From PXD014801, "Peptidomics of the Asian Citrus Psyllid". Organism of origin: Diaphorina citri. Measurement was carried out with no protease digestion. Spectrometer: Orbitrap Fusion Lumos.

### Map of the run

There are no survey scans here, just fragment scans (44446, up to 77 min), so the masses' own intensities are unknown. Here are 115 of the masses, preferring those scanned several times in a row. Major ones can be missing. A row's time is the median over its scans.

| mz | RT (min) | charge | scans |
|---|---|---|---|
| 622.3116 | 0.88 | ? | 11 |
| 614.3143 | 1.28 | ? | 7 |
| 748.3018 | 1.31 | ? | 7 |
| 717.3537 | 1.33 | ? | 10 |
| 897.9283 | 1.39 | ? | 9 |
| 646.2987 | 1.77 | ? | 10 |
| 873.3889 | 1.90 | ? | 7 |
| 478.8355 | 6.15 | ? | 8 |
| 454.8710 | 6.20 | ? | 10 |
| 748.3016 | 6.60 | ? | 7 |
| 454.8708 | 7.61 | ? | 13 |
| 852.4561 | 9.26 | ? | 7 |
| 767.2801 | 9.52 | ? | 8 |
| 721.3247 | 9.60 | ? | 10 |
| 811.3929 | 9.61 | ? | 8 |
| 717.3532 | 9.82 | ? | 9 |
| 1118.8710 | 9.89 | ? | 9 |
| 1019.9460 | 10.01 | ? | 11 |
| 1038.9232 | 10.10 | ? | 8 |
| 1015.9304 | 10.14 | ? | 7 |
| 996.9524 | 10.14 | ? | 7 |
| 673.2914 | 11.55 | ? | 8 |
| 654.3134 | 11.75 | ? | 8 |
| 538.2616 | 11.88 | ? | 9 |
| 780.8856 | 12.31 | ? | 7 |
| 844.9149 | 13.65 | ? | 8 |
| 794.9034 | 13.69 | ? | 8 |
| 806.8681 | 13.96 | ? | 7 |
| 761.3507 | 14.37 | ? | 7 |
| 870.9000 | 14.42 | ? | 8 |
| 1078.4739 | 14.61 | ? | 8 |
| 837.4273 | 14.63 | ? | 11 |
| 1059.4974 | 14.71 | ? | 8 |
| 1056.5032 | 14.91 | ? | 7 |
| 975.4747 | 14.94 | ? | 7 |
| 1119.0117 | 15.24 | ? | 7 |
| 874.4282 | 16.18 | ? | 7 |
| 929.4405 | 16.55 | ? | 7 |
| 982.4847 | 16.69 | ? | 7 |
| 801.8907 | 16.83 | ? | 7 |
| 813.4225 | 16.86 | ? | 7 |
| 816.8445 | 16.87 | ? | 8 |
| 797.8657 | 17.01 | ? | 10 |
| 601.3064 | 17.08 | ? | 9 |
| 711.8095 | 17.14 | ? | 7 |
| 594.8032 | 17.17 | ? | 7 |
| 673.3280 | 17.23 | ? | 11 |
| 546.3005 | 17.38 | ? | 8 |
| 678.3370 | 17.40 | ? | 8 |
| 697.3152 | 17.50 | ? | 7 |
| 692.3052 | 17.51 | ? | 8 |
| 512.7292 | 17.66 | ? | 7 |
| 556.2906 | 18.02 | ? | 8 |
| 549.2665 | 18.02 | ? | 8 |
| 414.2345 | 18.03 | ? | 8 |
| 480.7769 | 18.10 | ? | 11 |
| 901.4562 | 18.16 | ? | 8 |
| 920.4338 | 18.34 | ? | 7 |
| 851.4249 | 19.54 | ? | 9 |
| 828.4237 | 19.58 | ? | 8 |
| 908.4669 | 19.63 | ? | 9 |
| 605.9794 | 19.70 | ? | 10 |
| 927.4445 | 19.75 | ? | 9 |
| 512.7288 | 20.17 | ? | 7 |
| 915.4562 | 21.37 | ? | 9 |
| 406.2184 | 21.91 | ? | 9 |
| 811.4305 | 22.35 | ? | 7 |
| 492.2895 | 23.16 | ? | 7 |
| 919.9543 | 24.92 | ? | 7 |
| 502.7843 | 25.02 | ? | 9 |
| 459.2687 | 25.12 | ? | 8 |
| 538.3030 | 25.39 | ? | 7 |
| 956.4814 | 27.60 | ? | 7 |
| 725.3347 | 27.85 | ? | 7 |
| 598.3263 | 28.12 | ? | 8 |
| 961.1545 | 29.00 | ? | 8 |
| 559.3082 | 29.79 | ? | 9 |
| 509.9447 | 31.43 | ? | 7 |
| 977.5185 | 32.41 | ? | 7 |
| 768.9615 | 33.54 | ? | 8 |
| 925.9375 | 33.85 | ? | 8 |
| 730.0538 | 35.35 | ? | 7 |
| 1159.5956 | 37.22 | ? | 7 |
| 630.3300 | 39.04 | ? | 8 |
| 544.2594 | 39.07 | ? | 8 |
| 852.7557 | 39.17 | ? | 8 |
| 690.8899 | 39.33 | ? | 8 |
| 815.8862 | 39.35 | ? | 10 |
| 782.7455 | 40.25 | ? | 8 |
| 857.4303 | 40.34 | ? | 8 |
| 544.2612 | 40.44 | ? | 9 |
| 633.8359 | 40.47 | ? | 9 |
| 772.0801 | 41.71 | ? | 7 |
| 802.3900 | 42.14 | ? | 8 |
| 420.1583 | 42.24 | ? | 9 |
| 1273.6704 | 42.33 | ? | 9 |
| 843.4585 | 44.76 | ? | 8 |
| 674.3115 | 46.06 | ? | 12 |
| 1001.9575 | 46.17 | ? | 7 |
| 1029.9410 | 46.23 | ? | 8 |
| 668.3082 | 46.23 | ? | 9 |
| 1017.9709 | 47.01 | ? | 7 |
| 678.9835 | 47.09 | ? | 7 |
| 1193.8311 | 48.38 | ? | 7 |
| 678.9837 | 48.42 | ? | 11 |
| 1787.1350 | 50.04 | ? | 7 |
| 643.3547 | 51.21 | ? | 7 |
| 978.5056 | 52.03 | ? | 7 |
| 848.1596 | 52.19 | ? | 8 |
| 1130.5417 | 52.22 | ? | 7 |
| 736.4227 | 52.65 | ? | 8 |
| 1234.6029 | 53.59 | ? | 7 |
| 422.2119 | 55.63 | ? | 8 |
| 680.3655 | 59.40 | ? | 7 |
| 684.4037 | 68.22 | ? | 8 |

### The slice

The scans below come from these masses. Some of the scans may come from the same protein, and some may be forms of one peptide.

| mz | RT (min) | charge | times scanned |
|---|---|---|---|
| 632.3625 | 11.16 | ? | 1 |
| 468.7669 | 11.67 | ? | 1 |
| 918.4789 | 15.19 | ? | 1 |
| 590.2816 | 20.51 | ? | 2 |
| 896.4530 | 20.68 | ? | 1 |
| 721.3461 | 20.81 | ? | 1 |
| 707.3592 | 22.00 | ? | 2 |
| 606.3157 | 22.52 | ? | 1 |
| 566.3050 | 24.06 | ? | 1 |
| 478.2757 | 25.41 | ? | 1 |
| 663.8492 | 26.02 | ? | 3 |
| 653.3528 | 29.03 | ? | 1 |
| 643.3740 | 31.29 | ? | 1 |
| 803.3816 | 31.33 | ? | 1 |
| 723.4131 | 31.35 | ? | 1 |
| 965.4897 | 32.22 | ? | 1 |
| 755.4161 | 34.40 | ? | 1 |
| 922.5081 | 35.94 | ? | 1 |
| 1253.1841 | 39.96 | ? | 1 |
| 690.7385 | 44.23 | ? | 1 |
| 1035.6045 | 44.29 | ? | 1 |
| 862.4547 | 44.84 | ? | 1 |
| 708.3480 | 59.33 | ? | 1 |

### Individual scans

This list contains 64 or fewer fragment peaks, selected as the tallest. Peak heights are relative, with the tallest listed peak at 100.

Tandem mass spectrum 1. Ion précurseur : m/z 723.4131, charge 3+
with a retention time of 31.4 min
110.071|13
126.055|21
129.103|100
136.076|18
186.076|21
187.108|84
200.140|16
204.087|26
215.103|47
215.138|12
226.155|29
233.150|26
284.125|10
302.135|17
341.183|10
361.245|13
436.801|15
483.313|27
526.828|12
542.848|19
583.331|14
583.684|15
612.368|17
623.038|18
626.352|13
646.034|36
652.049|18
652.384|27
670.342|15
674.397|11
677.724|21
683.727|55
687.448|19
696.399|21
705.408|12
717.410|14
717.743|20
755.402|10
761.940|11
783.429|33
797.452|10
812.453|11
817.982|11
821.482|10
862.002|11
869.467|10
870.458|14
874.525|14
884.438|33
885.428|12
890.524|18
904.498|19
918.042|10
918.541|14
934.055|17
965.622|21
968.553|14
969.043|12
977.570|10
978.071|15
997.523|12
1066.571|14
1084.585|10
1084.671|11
Match: DVSPKVEELSPDKKALAKLT [0.99]
From: PDZ and LIM domain protein Zasp-like (LOC103515161, A0A3Q0J5H7)
Fragment annotation: a2 = 187.108, b2 = 215.103, y2-H2O = 215.138, y2 = 233.150, b3-H2O = 284.125, b3 = 302.135, PDK internal = 341.183, y3 = 361.245, y8 2+ = 436.801, y10 2+ = 542.848, y17 3+ = 623.038, b6 = 626.352, y18 3+ = 652.049, y18 3+ 13C = 652.384, PKVEEL internal = 696.399, p-H2O 3+ = 717.410, p-NH3 3+ = 717.743, b7 = 755.402, y15 2+ = 821.482, b8 = 884.438, b17 2+ = 904.498, y17 2+ = 934.055, b18 2+ = 968.553, y18-NH3 2+ = 969.043, y18 2+ = 977.570, y18 2+ 13C = 978.071, b9 = 997.523, y10 = 1084.671

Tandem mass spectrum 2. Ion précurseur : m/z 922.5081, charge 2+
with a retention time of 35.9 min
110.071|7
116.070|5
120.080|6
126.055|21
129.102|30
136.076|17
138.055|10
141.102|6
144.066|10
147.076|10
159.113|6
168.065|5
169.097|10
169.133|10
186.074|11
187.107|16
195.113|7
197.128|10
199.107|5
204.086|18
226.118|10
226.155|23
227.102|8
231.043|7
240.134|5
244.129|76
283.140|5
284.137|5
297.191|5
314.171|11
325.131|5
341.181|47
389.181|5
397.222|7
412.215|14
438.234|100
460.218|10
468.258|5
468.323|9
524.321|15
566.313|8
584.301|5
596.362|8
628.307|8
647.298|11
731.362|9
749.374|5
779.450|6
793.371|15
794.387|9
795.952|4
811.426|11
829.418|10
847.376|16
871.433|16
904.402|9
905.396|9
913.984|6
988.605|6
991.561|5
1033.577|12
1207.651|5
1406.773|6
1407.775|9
Match: EGTPKANLPWLAKPPPQ [0.90]
From: Activating signal cointegrator 1 complex subunit 2 homolog (LOC103508170, A0A1S3CZB2)
Fragment annotation: y1 = 147.076, y2-H2O = 226.118, y2-NH3 = 227.102, y2 = 244.129, PKA internal = 297.191, y3 = 341.181, LPW internal = 397.222, y4 = 438.234, PWLA internal = 468.258, PKANL internal = 524.321, b6 = 584.301, b8 = 811.426, p-NH3 2+ = 913.984, y9 = 1033.577, b11 = 1207.651, b13 = 1406.773, b13 13C = 1407.775

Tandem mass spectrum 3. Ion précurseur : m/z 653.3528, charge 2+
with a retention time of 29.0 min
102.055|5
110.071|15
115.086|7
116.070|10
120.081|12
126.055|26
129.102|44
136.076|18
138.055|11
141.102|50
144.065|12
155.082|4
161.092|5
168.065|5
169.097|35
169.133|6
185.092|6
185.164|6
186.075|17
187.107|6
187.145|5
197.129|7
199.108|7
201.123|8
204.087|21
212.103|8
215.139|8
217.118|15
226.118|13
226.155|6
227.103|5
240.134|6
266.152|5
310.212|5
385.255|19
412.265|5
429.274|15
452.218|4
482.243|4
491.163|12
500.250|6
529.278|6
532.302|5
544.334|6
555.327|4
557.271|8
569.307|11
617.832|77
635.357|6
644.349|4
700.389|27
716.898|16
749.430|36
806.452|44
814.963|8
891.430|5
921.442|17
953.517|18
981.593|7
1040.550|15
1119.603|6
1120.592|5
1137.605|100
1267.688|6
Match: APPSFGPPPRPVS [0.99]
From: Extensin-like isoform X1 (LOC103514103, A0A1S3D9N8)
Fragment annotation: imm(F) = 120.081, a2 = 141.102, GP internal = 155.082, b2 = 169.097, PV-CO internal = 169.133, PS internal = 185.092, y2-H2O = 187.107, PV internal = 197.129, b3 = 266.152, b5-H2O = 482.243, b5 = 500.250, a6 = 529.278, y5 = 555.327, b6 = 557.271, y11 2+ = 569.307, y12 2+ = 617.832, y6-NH3 = 635.357, p-H2O 2+ = 644.349, y7 = 749.430, y8 = 806.452, y9 = 953.517, y10 = 1040.550, y11-H2O = 1119.603, y11 = 1137.605

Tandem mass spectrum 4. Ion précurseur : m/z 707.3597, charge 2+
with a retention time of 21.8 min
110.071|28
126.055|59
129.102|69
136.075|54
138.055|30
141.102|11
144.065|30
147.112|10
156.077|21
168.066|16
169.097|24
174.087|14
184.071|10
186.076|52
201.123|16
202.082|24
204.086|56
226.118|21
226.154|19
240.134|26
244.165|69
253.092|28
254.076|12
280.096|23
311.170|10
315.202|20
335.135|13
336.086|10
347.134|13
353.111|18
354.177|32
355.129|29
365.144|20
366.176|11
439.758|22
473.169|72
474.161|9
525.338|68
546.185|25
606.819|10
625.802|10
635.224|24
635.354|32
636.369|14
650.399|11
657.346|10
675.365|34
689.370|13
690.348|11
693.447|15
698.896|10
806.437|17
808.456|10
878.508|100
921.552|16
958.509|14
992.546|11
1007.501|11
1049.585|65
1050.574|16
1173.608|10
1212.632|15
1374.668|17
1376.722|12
Match: NSYGNPQQPLAPK [0.99]
From: GATA zinc finger domain-containing protein 14-like (LOC103505430, A0A1S4E6S5)
Fragment annotation: y1-H2O = 129.102, imm(Y) = 136.075, y1 = 147.112, a2 = 174.087, b2-H2O = 184.071, b2 = 202.082, y2-H2O = 226.154, y2 = 244.165, y3 = 315.202, YGN internal = 335.135, b3-H2O = 347.134, PQQ internal = 354.177, b3 = 365.144, y8 2+ = 439.758, y5 = 525.338, y11 2+ = 606.819, PQQPLA internal = 635.354, y6-NH3 = 636.369, y8 = 878.508, y9 = 992.546, y11 = 1212.632

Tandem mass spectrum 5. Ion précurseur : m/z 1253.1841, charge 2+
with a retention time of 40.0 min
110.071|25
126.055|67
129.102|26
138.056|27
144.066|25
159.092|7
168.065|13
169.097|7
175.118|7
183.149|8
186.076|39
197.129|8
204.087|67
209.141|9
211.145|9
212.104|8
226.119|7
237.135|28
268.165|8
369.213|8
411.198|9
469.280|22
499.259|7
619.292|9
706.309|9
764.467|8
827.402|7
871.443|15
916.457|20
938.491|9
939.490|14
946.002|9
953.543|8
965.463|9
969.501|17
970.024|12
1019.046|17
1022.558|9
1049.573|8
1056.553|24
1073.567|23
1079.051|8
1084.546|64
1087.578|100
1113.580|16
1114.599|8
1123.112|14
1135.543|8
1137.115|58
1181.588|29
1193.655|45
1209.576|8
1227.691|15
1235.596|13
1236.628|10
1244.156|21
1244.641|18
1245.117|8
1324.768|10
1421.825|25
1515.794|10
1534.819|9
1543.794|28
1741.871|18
Match: SDRPYSPLPAPPPPAPTPVVHVIT [0.99]
From: PDZ and LIM domain protein Zasp-like (LOC103515161, A0A3Q0J5H7)
Fragment annotation: imm(H) = 110.071, PA internal = 169.097, PL-CO internal = 183.149, PV internal = 197.129, VH-CO internal = 209.141, PL internal = 211.145, VH internal = 237.135, y4 = 469.280, b5 = 619.292, b6 = 706.309, y7 = 764.467, b17 2+ = 871.443, b8 = 916.457, b19 2+ = 969.501, b20 2+ = 1019.046, a10 = 1056.553, b21-NH3 2+ = 1079.051, b10 = 1084.546, b21 2+ = 1087.578, b22 2+ = 1137.115, b11 = 1181.588, b23 2+ = 1193.655, y12 = 1227.691, p-H2O 2+ = 1244.156, p-NH3 2+ = 1244.641, y13 = 1324.768, y14 = 1421.825, a15 = 1515.794, b15 = 1543.794, b17 = 1741.871

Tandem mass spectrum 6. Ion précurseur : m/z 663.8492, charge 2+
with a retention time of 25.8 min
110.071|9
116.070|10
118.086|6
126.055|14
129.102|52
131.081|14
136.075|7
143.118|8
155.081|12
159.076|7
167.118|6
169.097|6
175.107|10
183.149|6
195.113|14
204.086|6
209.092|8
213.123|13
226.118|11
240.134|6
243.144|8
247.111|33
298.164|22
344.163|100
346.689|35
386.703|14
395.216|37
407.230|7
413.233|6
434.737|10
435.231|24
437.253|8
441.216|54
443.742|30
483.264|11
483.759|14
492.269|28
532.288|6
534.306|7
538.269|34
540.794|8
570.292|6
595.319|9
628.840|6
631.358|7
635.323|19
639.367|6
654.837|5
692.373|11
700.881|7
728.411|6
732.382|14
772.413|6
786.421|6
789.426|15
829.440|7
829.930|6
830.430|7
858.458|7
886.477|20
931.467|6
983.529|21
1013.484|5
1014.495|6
Match: NKTGPPPPPPPPM [0.99]
From: Uncharacterized protein LOC113466820 (LOC113466820, A0A3Q0IPV5)
Fragment annotation: TG-CO internal = 131.081, GP internal = 155.081, TG internal = 159.076, PP-CO internal = 167.118, PP internal = 195.113, b2-NH3 = 226.118, b2 = 243.144, y2 = 247.111, b6 2+ = 298.164, y3 = 344.163, b7 2+ = 346.689, b8-NH3 2+ = 386.703, b8 2+ = 395.216, b9-H2O 2+ = 434.737, b9-NH3 2+ = 435.231, y4 = 441.216, b9 2+ = 443.742, b10-H2O 2+ = 483.264, b10-NH3 2+ = 483.759, b10 2+ = 492.269, y5 = 538.269, b11 2+ = 540.794, b6 = 595.319, y6 = 635.323, p-H2O 2+ = 654.837, b7 = 692.373, b8 = 789.426, b9 = 886.477, b10 = 983.529

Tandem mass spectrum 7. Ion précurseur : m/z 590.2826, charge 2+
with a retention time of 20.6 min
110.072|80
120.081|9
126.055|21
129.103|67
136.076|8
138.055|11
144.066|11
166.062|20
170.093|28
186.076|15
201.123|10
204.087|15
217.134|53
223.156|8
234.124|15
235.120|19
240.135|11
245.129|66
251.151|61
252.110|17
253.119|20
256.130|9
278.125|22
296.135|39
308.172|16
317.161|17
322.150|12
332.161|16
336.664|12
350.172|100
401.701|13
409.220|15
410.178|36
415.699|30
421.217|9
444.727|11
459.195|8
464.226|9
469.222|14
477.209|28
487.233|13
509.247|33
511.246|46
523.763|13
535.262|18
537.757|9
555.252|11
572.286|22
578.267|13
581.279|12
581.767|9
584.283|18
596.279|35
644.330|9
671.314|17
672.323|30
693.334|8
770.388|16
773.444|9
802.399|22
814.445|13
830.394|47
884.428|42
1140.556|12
Match: SAHNVSPHPFS [0.99]
From: PDZ and LIM domain protein Zasp-like (LOC103515161, A0A3Q0J5H7)
Fragment annotation: imm(H) = 110.072, imm(F) = 120.081, PF-CO internal = 217.134, PH internal = 235.120, PF internal = 245.129, HN internal = 252.110, y2 = 253.119, b3-H2O = 278.125, b3 = 296.135, SPH internal = 322.150, y3-H2O = 332.161, y3 = 350.172, b4 = 410.178, b8 2+ = 415.699, VSPH internal = 421.217, b9 2+ = 464.226, y4-H2O = 469.222, y4 = 487.233, b5 = 509.247, y9 2+ = 511.246, b10 2+ = 537.757, b6-H2O = 578.267, p-H2O 2+ = 581.279, p-NH3 2+ = 581.767, y5 = 584.283, b6 = 596.279, y6 = 671.314, b7 = 693.334, y7 = 770.388, a8 = 802.399, b8 = 830.394, y8 = 884.428

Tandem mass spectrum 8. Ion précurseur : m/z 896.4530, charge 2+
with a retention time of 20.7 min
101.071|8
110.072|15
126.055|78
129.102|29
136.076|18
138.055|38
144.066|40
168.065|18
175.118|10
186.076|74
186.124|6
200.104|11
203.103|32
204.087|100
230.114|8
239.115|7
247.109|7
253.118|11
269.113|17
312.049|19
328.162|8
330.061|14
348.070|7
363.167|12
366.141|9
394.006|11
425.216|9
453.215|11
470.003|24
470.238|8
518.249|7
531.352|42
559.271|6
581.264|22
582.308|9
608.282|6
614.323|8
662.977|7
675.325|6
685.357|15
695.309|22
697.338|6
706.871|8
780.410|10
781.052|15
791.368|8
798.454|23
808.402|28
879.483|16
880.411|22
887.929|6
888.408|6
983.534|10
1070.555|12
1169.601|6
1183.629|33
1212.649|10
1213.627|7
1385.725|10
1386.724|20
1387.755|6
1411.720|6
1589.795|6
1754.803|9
Match: KTAQGGAAIGQTQQAQYA [0.90]
From: Uncharacterized protein LOC103524574 (LOC103524574, A0A1S3DTW0)
Fragment annotation: imm(Q) = 101.071, imm(Y) = 136.076, y2 = 253.118, y3-H2O = 363.167, b7 = 614.323, b8 = 685.357, y7-H2O = 791.368, b9 = 798.454, p-NH3 2+ = 887.929, b11 = 983.534, b13 = 1212.649, b15 = 1411.720

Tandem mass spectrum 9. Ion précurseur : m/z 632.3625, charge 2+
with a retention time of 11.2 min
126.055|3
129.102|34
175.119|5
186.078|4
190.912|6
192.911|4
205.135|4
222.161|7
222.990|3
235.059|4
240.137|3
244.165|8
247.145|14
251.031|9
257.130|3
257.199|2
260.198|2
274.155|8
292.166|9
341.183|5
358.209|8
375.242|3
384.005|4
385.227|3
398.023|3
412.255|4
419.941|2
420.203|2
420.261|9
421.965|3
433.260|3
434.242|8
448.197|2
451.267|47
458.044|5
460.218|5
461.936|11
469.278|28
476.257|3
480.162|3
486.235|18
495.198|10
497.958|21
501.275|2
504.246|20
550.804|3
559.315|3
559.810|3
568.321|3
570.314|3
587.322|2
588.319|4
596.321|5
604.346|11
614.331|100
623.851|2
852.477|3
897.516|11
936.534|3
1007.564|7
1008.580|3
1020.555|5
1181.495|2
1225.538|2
Match: KQAGGKNPAPAPK [0.90]
From: Histone H1-III isoform X1 (LOC103509921, A0A1S4ECN3)
Fragment annotation: y1-H2O = 129.102, b2-NH3 = 240.137, y2 = 244.165, y4 = 412.255, b12-NH3 2+ = 550.804, b12 2+ = 559.315, y12-NH3 2+ = 559.810, y12 2+ = 568.321, p-NH3 2+ = 623.851, b9 = 852.477, y10 = 936.534, y11 = 1007.564, b11 = 1020.555

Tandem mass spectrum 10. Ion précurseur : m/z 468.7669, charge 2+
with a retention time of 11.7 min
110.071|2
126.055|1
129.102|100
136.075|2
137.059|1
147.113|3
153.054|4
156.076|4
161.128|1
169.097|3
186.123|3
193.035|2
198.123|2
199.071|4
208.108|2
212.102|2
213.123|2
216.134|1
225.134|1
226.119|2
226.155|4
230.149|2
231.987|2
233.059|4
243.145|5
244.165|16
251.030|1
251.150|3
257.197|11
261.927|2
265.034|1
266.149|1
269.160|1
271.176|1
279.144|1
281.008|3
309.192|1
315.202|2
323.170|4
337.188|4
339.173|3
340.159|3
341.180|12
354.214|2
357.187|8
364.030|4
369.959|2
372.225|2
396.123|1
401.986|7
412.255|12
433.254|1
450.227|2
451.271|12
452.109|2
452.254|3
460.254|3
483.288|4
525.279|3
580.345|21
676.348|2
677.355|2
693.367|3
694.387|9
Relative to scan 9, the neutral mass is about 327.19 Da lighter. Recurring here: scan 9's y2 and y4. Shifted by that mass: scan 9's b9 to 525.279 (b6 here), b11 to 693.367 (b8 here).
Match: GGKNPAPAPK [0.99]
From: Histone H1-III isoform X1 (LOC103509921, A0A1S4ECN3)
Fragment annotation: y1-H2O = 129.102, y1 = 147.113, b3-H2O = 225.134, b3-NH3 = 226.119, y2-H2O = 226.155, b3 = 243.145, y2 = 244.165, PAP internal = 266.149, y3 = 315.202, PAPA internal = 337.188, b4-H2O = 339.173, b4-NH3 = 340.159, b4 = 357.187, y4 = 412.255, p-NH3 2+ = 460.254, y5 = 483.288, b6 = 525.279, y6 = 580.345, y7-NH3 = 677.355, b8 = 693.367, y7 = 694.387

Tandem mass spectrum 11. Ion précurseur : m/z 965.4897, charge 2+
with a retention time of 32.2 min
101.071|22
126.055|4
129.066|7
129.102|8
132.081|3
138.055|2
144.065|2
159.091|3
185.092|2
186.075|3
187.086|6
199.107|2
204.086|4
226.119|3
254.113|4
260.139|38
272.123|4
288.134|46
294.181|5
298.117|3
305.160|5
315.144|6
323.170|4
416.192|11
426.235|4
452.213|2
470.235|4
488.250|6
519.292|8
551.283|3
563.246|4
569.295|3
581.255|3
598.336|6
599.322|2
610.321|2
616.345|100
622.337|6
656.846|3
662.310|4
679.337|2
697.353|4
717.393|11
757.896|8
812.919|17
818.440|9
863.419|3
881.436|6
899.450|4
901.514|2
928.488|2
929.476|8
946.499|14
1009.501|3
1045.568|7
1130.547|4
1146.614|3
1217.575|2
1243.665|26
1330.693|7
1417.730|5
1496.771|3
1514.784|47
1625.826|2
Match: TWQPSSPTVQTTPPQFK [0.99]
From: Activating signal cointegrator 1 complex subunit 2 homolog (LOC103508170, A0A1S3CZB2)
Fragment annotation: imm(Q) = 101.071, y1-H2O = 129.102, imm(W) = 159.091, PS internal = 185.092, PT internal = 199.107, QP internal = 226.119, PSS-H2O internal = 254.113, a2 = 260.139, PSS internal = 272.123, b2 = 288.134, y2 = 294.181, WQ internal = 315.144, PPQ internal = 323.170, b3 = 416.192, PTVQ internal = 426.235, y4 = 519.292, PSSPTV internal = 569.295, y5-NH3 = 599.322, y5 = 616.345, y11 2+ = 622.337, y12-H2O 2+ = 656.846, y6 = 717.393, y14 2+ = 757.896, y15-H2O 2+ = 812.919, y7 = 818.440, y8-H2O = 928.488, y8-NH3 = 929.476, y8 = 946.499, y9 = 1045.568, y10 = 1146.614, y11 = 1243.665, y12 = 1330.693, y13 = 1417.730, y14-H2O = 1496.771, y14 = 1514.784, y15-NH3 = 1625.826

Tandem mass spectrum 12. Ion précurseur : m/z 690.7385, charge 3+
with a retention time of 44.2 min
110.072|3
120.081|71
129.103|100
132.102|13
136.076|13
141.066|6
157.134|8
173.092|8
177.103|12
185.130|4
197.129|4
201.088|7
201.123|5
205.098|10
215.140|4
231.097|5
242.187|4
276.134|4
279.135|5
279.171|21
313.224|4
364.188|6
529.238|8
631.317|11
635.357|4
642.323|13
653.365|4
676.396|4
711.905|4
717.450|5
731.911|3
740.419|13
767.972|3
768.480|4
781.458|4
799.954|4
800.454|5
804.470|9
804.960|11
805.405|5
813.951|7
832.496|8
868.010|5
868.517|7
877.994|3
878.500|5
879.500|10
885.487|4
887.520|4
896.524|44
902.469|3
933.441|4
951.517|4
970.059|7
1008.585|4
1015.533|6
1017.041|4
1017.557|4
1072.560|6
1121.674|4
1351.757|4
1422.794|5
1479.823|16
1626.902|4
Match: ALKPGGAEKIKQVLTEAGFL [0.90]
From: 4-hydroxy-2-oxoglutarate aldolase, mitochondrial-like (LOC103507739, A0A3Q0IQ28)
Fragment annotation: imm(F) = 120.081, y1 = 132.102, a2 = 157.134, b2 = 185.130, b4-NH3 2+ = 197.129, AGF internal = 276.134, y2 = 279.171, b3 = 313.224, b14 2+ = 717.450, b15 2+ = 767.972, b15 2+ 13C = 768.480, b16 2+ = 832.496, b17 2+ = 868.010, b17 2+ 13C = 868.517, y17 2+ = 879.500, b18-H2O 2+ = 887.520, b18 2+ = 896.524, b19 2+ = 970.059

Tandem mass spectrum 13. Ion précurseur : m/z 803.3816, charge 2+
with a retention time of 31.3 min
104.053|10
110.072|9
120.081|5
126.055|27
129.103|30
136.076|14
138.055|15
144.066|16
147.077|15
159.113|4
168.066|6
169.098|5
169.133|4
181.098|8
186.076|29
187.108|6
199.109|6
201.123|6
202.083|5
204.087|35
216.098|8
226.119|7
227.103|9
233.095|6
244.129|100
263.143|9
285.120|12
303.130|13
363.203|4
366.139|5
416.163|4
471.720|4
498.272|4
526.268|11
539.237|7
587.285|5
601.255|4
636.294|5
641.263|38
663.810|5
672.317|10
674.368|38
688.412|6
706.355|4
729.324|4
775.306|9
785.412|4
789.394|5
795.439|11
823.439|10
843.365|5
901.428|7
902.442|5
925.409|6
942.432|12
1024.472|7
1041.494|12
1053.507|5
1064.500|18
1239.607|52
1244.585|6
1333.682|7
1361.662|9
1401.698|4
Match: DKNNEQNVVSNTML [0.99]
From: J domain-containing protein DDB_G0295729 (LOC103514053, A0A3Q0J7H3)
Fragment annotation: imm(M) = 104.053, b2-H2O = 226.119, b2-NH3 = 227.103, b2 = 244.129, y2 = 263.143, SNT-H2O internal = 285.120, SNT internal = 303.130, b8 2+ = 471.720, b5 = 601.255, b12-NH3 2+ = 663.810, b12 2+ = 672.317, b6 = 729.324, b7 = 843.365, b8-NH3 = 925.409, b8 = 942.432, b9-NH3 = 1024.472, b9 = 1041.494

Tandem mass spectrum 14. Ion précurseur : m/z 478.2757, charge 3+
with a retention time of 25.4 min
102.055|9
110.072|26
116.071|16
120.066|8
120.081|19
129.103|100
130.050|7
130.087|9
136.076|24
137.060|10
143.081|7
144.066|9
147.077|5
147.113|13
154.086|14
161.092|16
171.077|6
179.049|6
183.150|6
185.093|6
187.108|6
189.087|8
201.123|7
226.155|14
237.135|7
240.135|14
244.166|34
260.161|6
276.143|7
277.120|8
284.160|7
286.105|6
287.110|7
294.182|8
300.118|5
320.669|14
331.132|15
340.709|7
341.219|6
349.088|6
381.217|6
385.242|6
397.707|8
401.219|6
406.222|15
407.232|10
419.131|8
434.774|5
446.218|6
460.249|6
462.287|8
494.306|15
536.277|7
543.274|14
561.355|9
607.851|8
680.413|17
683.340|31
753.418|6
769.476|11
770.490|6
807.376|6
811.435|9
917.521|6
Match: STEKPPLPKVHVT [0.99]
From: J domain-containing protein DDB_G0295729 (LOC103514053, A0A3Q0J7H3)
Fragment annotation: y1-H2O = 102.055, imm(H) = 110.072, y1 = 120.066, a2 = 161.092, b2-H2O = 171.077, b2 = 189.087, y2-H2O = 201.123, b3-H2O = 300.118, b6 2+ = 320.669, y6 2+ = 340.709, PKVH internal = 462.287, y9 2+ = 494.306, b5 = 543.274, PKVHV internal = 561.355, b11 2+ = 607.851, y6 = 680.413, b7 = 753.418

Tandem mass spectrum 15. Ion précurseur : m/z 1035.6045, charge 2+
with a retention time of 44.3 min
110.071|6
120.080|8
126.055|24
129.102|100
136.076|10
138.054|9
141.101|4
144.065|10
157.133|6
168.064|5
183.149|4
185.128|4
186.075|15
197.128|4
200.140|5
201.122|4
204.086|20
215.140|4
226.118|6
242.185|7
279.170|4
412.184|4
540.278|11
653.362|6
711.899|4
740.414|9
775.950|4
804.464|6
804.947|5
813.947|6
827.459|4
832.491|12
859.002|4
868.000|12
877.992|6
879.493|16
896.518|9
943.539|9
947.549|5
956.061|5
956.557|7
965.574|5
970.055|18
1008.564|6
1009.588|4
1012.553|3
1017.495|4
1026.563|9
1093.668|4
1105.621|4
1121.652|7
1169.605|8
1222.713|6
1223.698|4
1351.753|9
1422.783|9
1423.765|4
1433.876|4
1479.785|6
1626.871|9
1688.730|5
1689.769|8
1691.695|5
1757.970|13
Same neutral mass as scan 12, in a different charge state and at about the same time. The peaks in common include that scan's b2, b16 2+, b17 2+, b18 2+, b19 2+, y2 and y17 2+.
Match: ALKPGGAEKIKQVLTEAGFL [0.90]
From: 4-hydroxy-2-oxoglutarate aldolase, mitochondrial-like (LOC103507739, A0A3Q0IQ28)
Fragment annotation: imm(F) = 120.080, a2 = 157.133, b2 = 185.128, y2 = 279.170, PGGAE internal = 412.184, PGGAEK internal = 540.278, b16 2+ = 832.491, b17-H2O 2+ = 859.002, b17 2+ = 868.000, y17 2+ = 879.493, b18 2+ = 896.518, y18 2+ = 943.539, b10 = 965.574, b19 2+ = 970.055, b11 = 1093.668, y10 = 1105.621, b14 = 1433.876, y17 = 1757.970

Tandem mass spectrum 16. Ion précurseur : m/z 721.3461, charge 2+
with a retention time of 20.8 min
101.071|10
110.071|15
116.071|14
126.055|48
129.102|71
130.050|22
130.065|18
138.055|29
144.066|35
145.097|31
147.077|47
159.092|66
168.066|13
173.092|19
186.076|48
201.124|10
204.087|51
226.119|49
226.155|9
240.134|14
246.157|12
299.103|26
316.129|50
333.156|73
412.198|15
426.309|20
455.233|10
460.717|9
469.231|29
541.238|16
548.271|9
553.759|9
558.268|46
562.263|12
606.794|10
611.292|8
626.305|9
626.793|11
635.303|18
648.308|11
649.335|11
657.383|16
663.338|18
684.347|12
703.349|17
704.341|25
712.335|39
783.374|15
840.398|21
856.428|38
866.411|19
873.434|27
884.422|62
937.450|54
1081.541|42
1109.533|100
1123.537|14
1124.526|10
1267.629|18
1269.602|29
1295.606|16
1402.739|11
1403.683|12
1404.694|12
Match: TAPQRDNTPQWQ [0.90]
From: Activating signal cointegrator 1 complex subunit 2 homolog (LOC103508170, A0A1S3CZB2)
Fragment annotation: imm(Q) = 101.071, y1-NH3 = 130.050, a2 = 145.097, y1 = 147.077, imm(W) = 159.092, b2 = 173.092, PQ internal = 226.119, y2-NH3 = 316.129, y2 = 333.156, PQW internal = 412.198, y4-NH3 = 541.238, y4 = 558.268, PQRDN internal = 611.292, y10-NH3 2+ = 626.793, y10 2+ = 635.303, b11 2+ = 648.308, p-H2O 2+ = 712.335, b7 = 783.374, a8 = 856.428, b8-H2O = 866.411, b8 = 884.422, a10 = 1081.541, b10 = 1109.533, y10 = 1269.602, b11 = 1295.606

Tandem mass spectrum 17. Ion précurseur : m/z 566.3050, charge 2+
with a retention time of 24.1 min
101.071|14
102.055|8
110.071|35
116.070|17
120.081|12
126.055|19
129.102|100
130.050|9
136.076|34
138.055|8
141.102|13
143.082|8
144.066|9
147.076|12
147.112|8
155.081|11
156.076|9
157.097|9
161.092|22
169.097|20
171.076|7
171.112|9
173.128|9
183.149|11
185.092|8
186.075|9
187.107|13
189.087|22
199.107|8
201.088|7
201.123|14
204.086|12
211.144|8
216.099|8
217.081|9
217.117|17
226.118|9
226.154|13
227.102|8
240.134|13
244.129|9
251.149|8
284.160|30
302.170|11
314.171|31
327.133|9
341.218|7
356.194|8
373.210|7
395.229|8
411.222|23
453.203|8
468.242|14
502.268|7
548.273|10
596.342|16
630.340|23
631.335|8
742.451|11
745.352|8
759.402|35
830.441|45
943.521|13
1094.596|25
Match: TSLAYKGPPPT [0.99]
From: PDZ and LIM domain protein Zasp-like (LOC103515161, A0A3Q0J5H7)
Fragment annotation: y1-H2O = 102.055, imm(Y) = 136.076, a2 = 161.092, b2-H2O = 171.076, b2 = 189.087, y2-H2O = 199.107, y2 = 217.117, b3-H2O = 284.160, b3 = 302.170, y3 = 314.171, b4 = 373.210, y4 = 411.222, y5 = 468.242, y6 = 596.342, y7 = 759.402, y8 = 830.441, y9 = 943.521

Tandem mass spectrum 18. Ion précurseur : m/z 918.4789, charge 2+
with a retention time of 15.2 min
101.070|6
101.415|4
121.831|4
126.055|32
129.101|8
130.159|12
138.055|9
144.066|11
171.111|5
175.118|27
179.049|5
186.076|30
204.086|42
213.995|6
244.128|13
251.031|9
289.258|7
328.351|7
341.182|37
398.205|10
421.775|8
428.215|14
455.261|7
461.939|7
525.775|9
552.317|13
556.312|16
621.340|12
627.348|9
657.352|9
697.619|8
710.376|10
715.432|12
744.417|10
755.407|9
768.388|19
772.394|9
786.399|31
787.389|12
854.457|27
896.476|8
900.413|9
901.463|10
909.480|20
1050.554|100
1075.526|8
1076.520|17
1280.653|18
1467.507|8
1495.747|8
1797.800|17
Match: TPQTKTEPPQTKTGPPQ [0.99]
From: Uncharacterized protein LOC113466820 (LOC113466820, A0A3Q0IPV5)
Fragment annotation: imm(Q) = 101.070, a2 = 171.111, y2 = 244.128, y3 = 341.182, y4 = 398.205, b4 = 428.215, PQTK internal = 455.261, y10 2+ = 525.775, PPQTK internal = 552.317, b5 = 556.312, y6 = 627.348, b6 = 657.352, y7-H2O = 710.376, y14 2+ = 755.407, b7-H2O = 768.388, b7 = 786.399, p-H2O 2+ = 909.480, y10 = 1050.554, y12 = 1280.653, b14 = 1495.747

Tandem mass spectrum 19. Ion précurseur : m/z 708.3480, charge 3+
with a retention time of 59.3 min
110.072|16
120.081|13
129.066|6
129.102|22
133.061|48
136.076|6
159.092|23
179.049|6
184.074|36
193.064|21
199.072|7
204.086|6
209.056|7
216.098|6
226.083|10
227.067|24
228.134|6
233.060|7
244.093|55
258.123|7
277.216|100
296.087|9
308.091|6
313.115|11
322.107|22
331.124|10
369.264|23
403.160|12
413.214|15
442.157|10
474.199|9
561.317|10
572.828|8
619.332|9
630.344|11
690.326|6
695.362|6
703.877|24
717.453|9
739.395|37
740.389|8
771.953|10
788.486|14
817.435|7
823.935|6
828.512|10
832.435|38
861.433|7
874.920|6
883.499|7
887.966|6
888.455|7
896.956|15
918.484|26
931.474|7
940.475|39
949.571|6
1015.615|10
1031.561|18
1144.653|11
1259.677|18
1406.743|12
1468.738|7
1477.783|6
Match: DQSEWAFDLITRFTHGSL [0.99]
From: Carboxypeptidase (LOC103515678, A0A1S3DC23)
Fragment annotation: imm(H) = 110.072, imm(F) = 120.081, imm(W) = 159.092, a2 = 216.098, b2-H2O = 226.083, b2-NH3 = 227.067, b2 = 244.093, WA internal = 258.123, b3-H2O = 313.115, b3 = 331.124, SEW internal = 403.160, y4 = 413.214, b4-H2O = 442.157, SEWA internal = 474.199, y10 2+ = 572.828, y11 2+ = 630.344, y12-NH3 2+ = 695.362, y12 2+ = 703.877, y13 2+ = 739.395, y7 = 817.435, y14 2+ = 832.435, y15 2+ = 896.956, y8 = 918.484, y16-H2O 2+ = 931.474, y16 2+ = 940.475, y9 = 1031.561, y10 = 1144.653, y11 = 1259.677, y12 = 1406.743, y13 = 1477.783

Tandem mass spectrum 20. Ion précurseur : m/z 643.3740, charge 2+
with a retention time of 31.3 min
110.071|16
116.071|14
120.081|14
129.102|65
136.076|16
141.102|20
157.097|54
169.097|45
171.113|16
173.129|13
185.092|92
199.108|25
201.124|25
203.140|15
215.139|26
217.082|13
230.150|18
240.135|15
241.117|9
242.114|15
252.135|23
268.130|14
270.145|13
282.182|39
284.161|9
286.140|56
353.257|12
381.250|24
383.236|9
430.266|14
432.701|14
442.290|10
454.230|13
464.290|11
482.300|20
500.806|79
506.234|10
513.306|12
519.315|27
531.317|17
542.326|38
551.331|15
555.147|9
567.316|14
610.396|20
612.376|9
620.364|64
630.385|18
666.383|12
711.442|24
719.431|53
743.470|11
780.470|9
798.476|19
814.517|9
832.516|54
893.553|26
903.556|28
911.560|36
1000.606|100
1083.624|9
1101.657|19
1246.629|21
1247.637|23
Match: SPTPALVTKTSLA [0.99]
From: PDZ and LIM domain protein Zasp-like (LOC103515161, A0A3Q0J5H7)
Fragment annotation: PA-CO internal = 141.102, a2 = 157.097, PA internal = 169.097, PT-CO internal = 171.113, VT-CO internal = 173.129, b2 = 185.092, PT internal = 199.108, VT internal = 201.124, y2 = 203.140, TK internal = 230.150, TPA-H2O internal = 252.135, b3-H2O = 268.130, TPA internal = 270.145, PAL internal = 282.182, b3 = 286.140, PALV internal = 381.250, VTKT internal = 430.266, b5 = 454.230, PALVT internal = 482.300, y10 2+ = 500.806, y5 = 519.315, y11-H2O 2+ = 542.326, y11 2+ = 551.331, b6 = 567.316, PALVTK internal = 610.396, y6 = 620.364, b7 = 666.383, y7 = 719.431, y8 = 832.516, y9 = 903.556, y10 = 1000.606, y11 = 1101.657

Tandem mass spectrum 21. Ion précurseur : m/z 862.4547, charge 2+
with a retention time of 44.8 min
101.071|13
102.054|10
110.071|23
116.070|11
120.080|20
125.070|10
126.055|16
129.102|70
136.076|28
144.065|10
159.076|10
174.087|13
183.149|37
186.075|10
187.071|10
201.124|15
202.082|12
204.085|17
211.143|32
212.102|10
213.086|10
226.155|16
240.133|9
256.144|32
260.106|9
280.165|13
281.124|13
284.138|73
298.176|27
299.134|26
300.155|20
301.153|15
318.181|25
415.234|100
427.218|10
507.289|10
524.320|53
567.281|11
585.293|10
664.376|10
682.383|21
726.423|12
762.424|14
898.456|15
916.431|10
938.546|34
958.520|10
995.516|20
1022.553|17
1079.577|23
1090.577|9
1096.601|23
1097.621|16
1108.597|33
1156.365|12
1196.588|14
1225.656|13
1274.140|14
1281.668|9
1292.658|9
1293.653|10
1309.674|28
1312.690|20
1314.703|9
Match: NSPLSEGTPKANLPWL [0.99]
From: Activating signal cointegrator 1 complex subunit 2 homolog (LOC103508170, A0A1S3CZB2)
Fragment annotation: imm(E) = 102.054, a2 = 174.087, b2 = 202.082, SPL-H2O internal = 280.165, b3-H2O = 281.124, SPL internal = 298.176, b3 = 299.134, y2 = 318.181, y3 = 415.234, PLSE internal = 427.218, PKANL internal = 524.320, y8 = 938.546, y10-NH3 = 1079.577, b12 = 1196.588, y11 = 1225.656, b13 = 1309.674, y12 = 1312.690

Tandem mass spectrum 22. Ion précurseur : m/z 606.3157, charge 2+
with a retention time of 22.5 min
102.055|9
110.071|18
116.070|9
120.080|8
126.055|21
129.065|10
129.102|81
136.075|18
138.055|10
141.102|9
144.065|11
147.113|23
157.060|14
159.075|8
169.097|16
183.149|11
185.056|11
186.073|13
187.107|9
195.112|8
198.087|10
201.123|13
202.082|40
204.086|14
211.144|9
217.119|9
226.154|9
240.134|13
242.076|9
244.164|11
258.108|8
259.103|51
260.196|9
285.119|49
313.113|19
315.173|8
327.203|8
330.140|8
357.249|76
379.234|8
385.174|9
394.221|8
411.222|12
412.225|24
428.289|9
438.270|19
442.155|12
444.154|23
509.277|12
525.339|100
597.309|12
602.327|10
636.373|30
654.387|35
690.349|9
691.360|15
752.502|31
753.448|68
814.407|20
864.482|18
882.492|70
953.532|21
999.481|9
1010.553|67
Match: SNGAEVEPAPIK [0.99]
From: Uncharacterized protein LOC113466820 (LOC113466820, A0A3Q0IPV5)
Fragment annotation: imm(E) = 102.055, GA internal = 129.065, y1-H2O = 129.102, PA-CO internal = 141.102, y1 = 147.113, PA internal = 169.097, PI-CO internal = 183.149, b2-NH3 = 185.056, b2 = 202.082, PI internal = 211.144, b3-NH3 = 242.076, GAE internal = 258.108, b3 = 259.103, y2 = 260.196, b4-NH3 = 313.113, b4 = 330.140, y3 = 357.249, PAPI internal = 379.234, y4 = 428.289, b5-NH3 = 442.155, y5 = 525.339, p-H2O 2+ = 597.309, y6-H2O = 636.373, y6 = 654.387, y7 = 753.448, y8-H2O = 864.482, y8 = 882.492, y9 = 953.532, y10 = 1010.553

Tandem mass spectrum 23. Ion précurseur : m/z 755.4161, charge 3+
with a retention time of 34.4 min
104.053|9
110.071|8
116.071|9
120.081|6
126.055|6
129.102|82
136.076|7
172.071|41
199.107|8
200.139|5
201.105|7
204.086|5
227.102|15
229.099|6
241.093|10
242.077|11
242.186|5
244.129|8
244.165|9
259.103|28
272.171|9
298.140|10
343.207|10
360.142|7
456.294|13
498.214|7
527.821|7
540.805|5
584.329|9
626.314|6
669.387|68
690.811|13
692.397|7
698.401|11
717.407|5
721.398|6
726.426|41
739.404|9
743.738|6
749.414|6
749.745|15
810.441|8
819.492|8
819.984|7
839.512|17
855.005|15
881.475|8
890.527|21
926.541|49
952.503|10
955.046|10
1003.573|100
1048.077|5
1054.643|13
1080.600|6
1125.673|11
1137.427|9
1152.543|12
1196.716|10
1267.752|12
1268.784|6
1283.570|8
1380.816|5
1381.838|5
Match: NGSPEAAEKLAAAKSIGNVLAPR [0.99]
From: Bromodomain-containing protein DDB_G0280777-like (LOC103516964, A0A3Q0JDI8)
Fragment annotation: b2 = 172.071, PE-CO internal = 199.107, AK internal = 200.139, PE internal = 227.102, b3-H2O = 241.093, b3-NH3 = 242.077, KL internal = 242.186, b3 = 259.103, y2 = 272.171, PEA internal = 298.140, y3 = 343.207, y4 = 456.294, y10 2+ = 527.821, PEAAEK internal = 626.314, y20 3+ = 669.387, y22 3+ = 717.407, y7 = 726.426, p-H2O 3+ = 749.414, p-NH3 3+ = 749.745, y16 2+ = 819.492, y8 = 839.512, y17 2+ = 855.005, y18 2+ = 890.527, y9 = 926.541, b20-H2O 2+ = 952.503, y19 2+ = 955.046, y20 2+ = 1003.573, y10 = 1054.643, y11 = 1125.673, y12 = 1196.716, y13 = 1267.752, y14 = 1380.816

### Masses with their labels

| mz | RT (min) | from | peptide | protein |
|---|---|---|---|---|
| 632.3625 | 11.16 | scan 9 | KQAGGKNPAPAPK | Histone H1-III isoform X1 (A0A1S4ECN3) |
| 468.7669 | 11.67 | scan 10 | GGKNPAPAPK | Histone H1-III isoform X1 (A0A1S4ECN3) |
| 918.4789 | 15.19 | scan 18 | TPQTKTEPPQTKTGPPQ | Uncharacterized protein LOC113466820 (A0A3Q0IPV5) |
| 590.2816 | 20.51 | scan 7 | SAHNVSPHPFS | PDZ and LIM domain protein Zasp-like (A0A3Q0J5H7) |
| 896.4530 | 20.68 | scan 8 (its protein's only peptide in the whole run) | KTAQGGAAIGQTQQAQYA | Uncharacterized protein LOC103524574 (A0A1S3DTW0) (rests on one peptide) |
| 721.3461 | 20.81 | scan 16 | TAPQRDNTPQWQ | Activating signal cointegrator 1 complex subunit 2 homolog (A0A1S3CZB2) |
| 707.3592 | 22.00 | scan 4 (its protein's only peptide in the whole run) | NSYGNPQQPLAPK | GATA zinc finger domain-containing protein 14-like (A0A1S4E6S5) (rests on one peptide) |
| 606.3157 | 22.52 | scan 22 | SNGAEVEPAPIK | Uncharacterized protein LOC113466820 (A0A3Q0IPV5) |
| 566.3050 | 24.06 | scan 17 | TSLAYKGPPPT | PDZ and LIM domain protein Zasp-like (A0A3Q0J5H7) |
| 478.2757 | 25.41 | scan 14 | STEKPPLPKVHVT | J domain-containing protein DDB_G0295729 (A0A3Q0J7H3) |
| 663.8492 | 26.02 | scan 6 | NKTGPPPPPPPPM | Uncharacterized protein LOC113466820 (A0A3Q0IPV5) |
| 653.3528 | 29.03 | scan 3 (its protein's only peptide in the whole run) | APPSFGPPPRPVS | Extensin-like isoform X1 (A0A1S3D9N8) (rests on one peptide) |
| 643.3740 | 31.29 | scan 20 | SPTPALVTKTSLA | PDZ and LIM domain protein Zasp-like (A0A3Q0J5H7) |
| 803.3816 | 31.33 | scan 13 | DKNNEQNVVSNTML | J domain-containing protein DDB_G0295729 (A0A3Q0J7H3) |
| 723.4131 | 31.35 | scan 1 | DVSPKVEELSPDKKALAKLT | PDZ and LIM domain protein Zasp-like (A0A3Q0J5H7) |
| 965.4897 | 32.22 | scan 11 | TWQPSSPTVQTTPPQFK | Activating signal cointegrator 1 complex subunit 2 homolog (A0A1S3CZB2) |
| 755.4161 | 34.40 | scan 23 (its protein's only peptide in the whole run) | NGSPEAAEKLAAAKSIGNVLAPR | Bromodomain-containing protein DDB_G0280777-like (A0A3Q0JDI8) (rests on one peptide) |
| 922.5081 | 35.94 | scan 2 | EGTPKANLPWLAKPPPQ | Activating signal cointegrator 1 complex subunit 2 homolog (A0A1S3CZB2) |
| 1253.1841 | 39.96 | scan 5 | SDRPYSPLPAPPPPAPTPVVHVIT | PDZ and LIM domain protein Zasp-like (A0A3Q0J5H7) |
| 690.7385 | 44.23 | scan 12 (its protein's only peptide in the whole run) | ALKPGGAEKIKQVLTEAGFL | 4-hydroxy-2-oxoglutarate aldolase, mitochondrial-like (A0A3Q0IQ28) (rests on one peptide) |
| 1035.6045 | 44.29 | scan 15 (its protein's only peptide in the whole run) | ALKPGGAEKIKQVLTEAGFL | 4-hydroxy-2-oxoglutarate aldolase, mitochondrial-like (A0A3Q0IQ28) (rests on one peptide) |
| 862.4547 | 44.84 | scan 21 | NSPLSEGTPKANLPWL | Activating signal cointegrator 1 complex subunit 2 homolog (A0A1S3CZB2) |
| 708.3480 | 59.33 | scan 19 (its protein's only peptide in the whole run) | DQSEWAFDLITRFTHGSL | Carboxypeptidase (A0A1S3DC23) (rests on one peptide) |

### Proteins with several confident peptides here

- Scans 1, 5, 7, 17 and 20: 5 peptides of PDZ and LIM domain protein Zasp-like (LOC103515161, A0A3Q0J5H7). These scans cover residues 38-57, 61-71, 211-230 and 520-543 of its 1052 residues.
- Scans 2, 11, 16 and 21: 4 peptides of Activating signal cointegrator 1 complex subunit 2 homolog (LOC103508170, A0A1S3CZB2). These scans cover residues 31-52 and 206-234 of its 349 residues.
- Scans 6, 18 and 22: 3 peptides of Uncharacterized protein LOC113466820 (LOC113466820, A0A3Q0IPV5). These scans cover residues 37-48, 87-103 and 118-130 of its 302 residues.
- Scans 9 and 10: 2 peptides of Histone H1-III isoform X1 (LOC103509921, A0A1S4ECN3). These scans cover residues 67-79 of its 367 residues.
- Scans 13 and 14: 2 peptides of J domain-containing protein DDB_G0295729 (LOC103514053, A0A3Q0J7H3). These scans cover residues 429-441 and 823-836 of its 880 residues.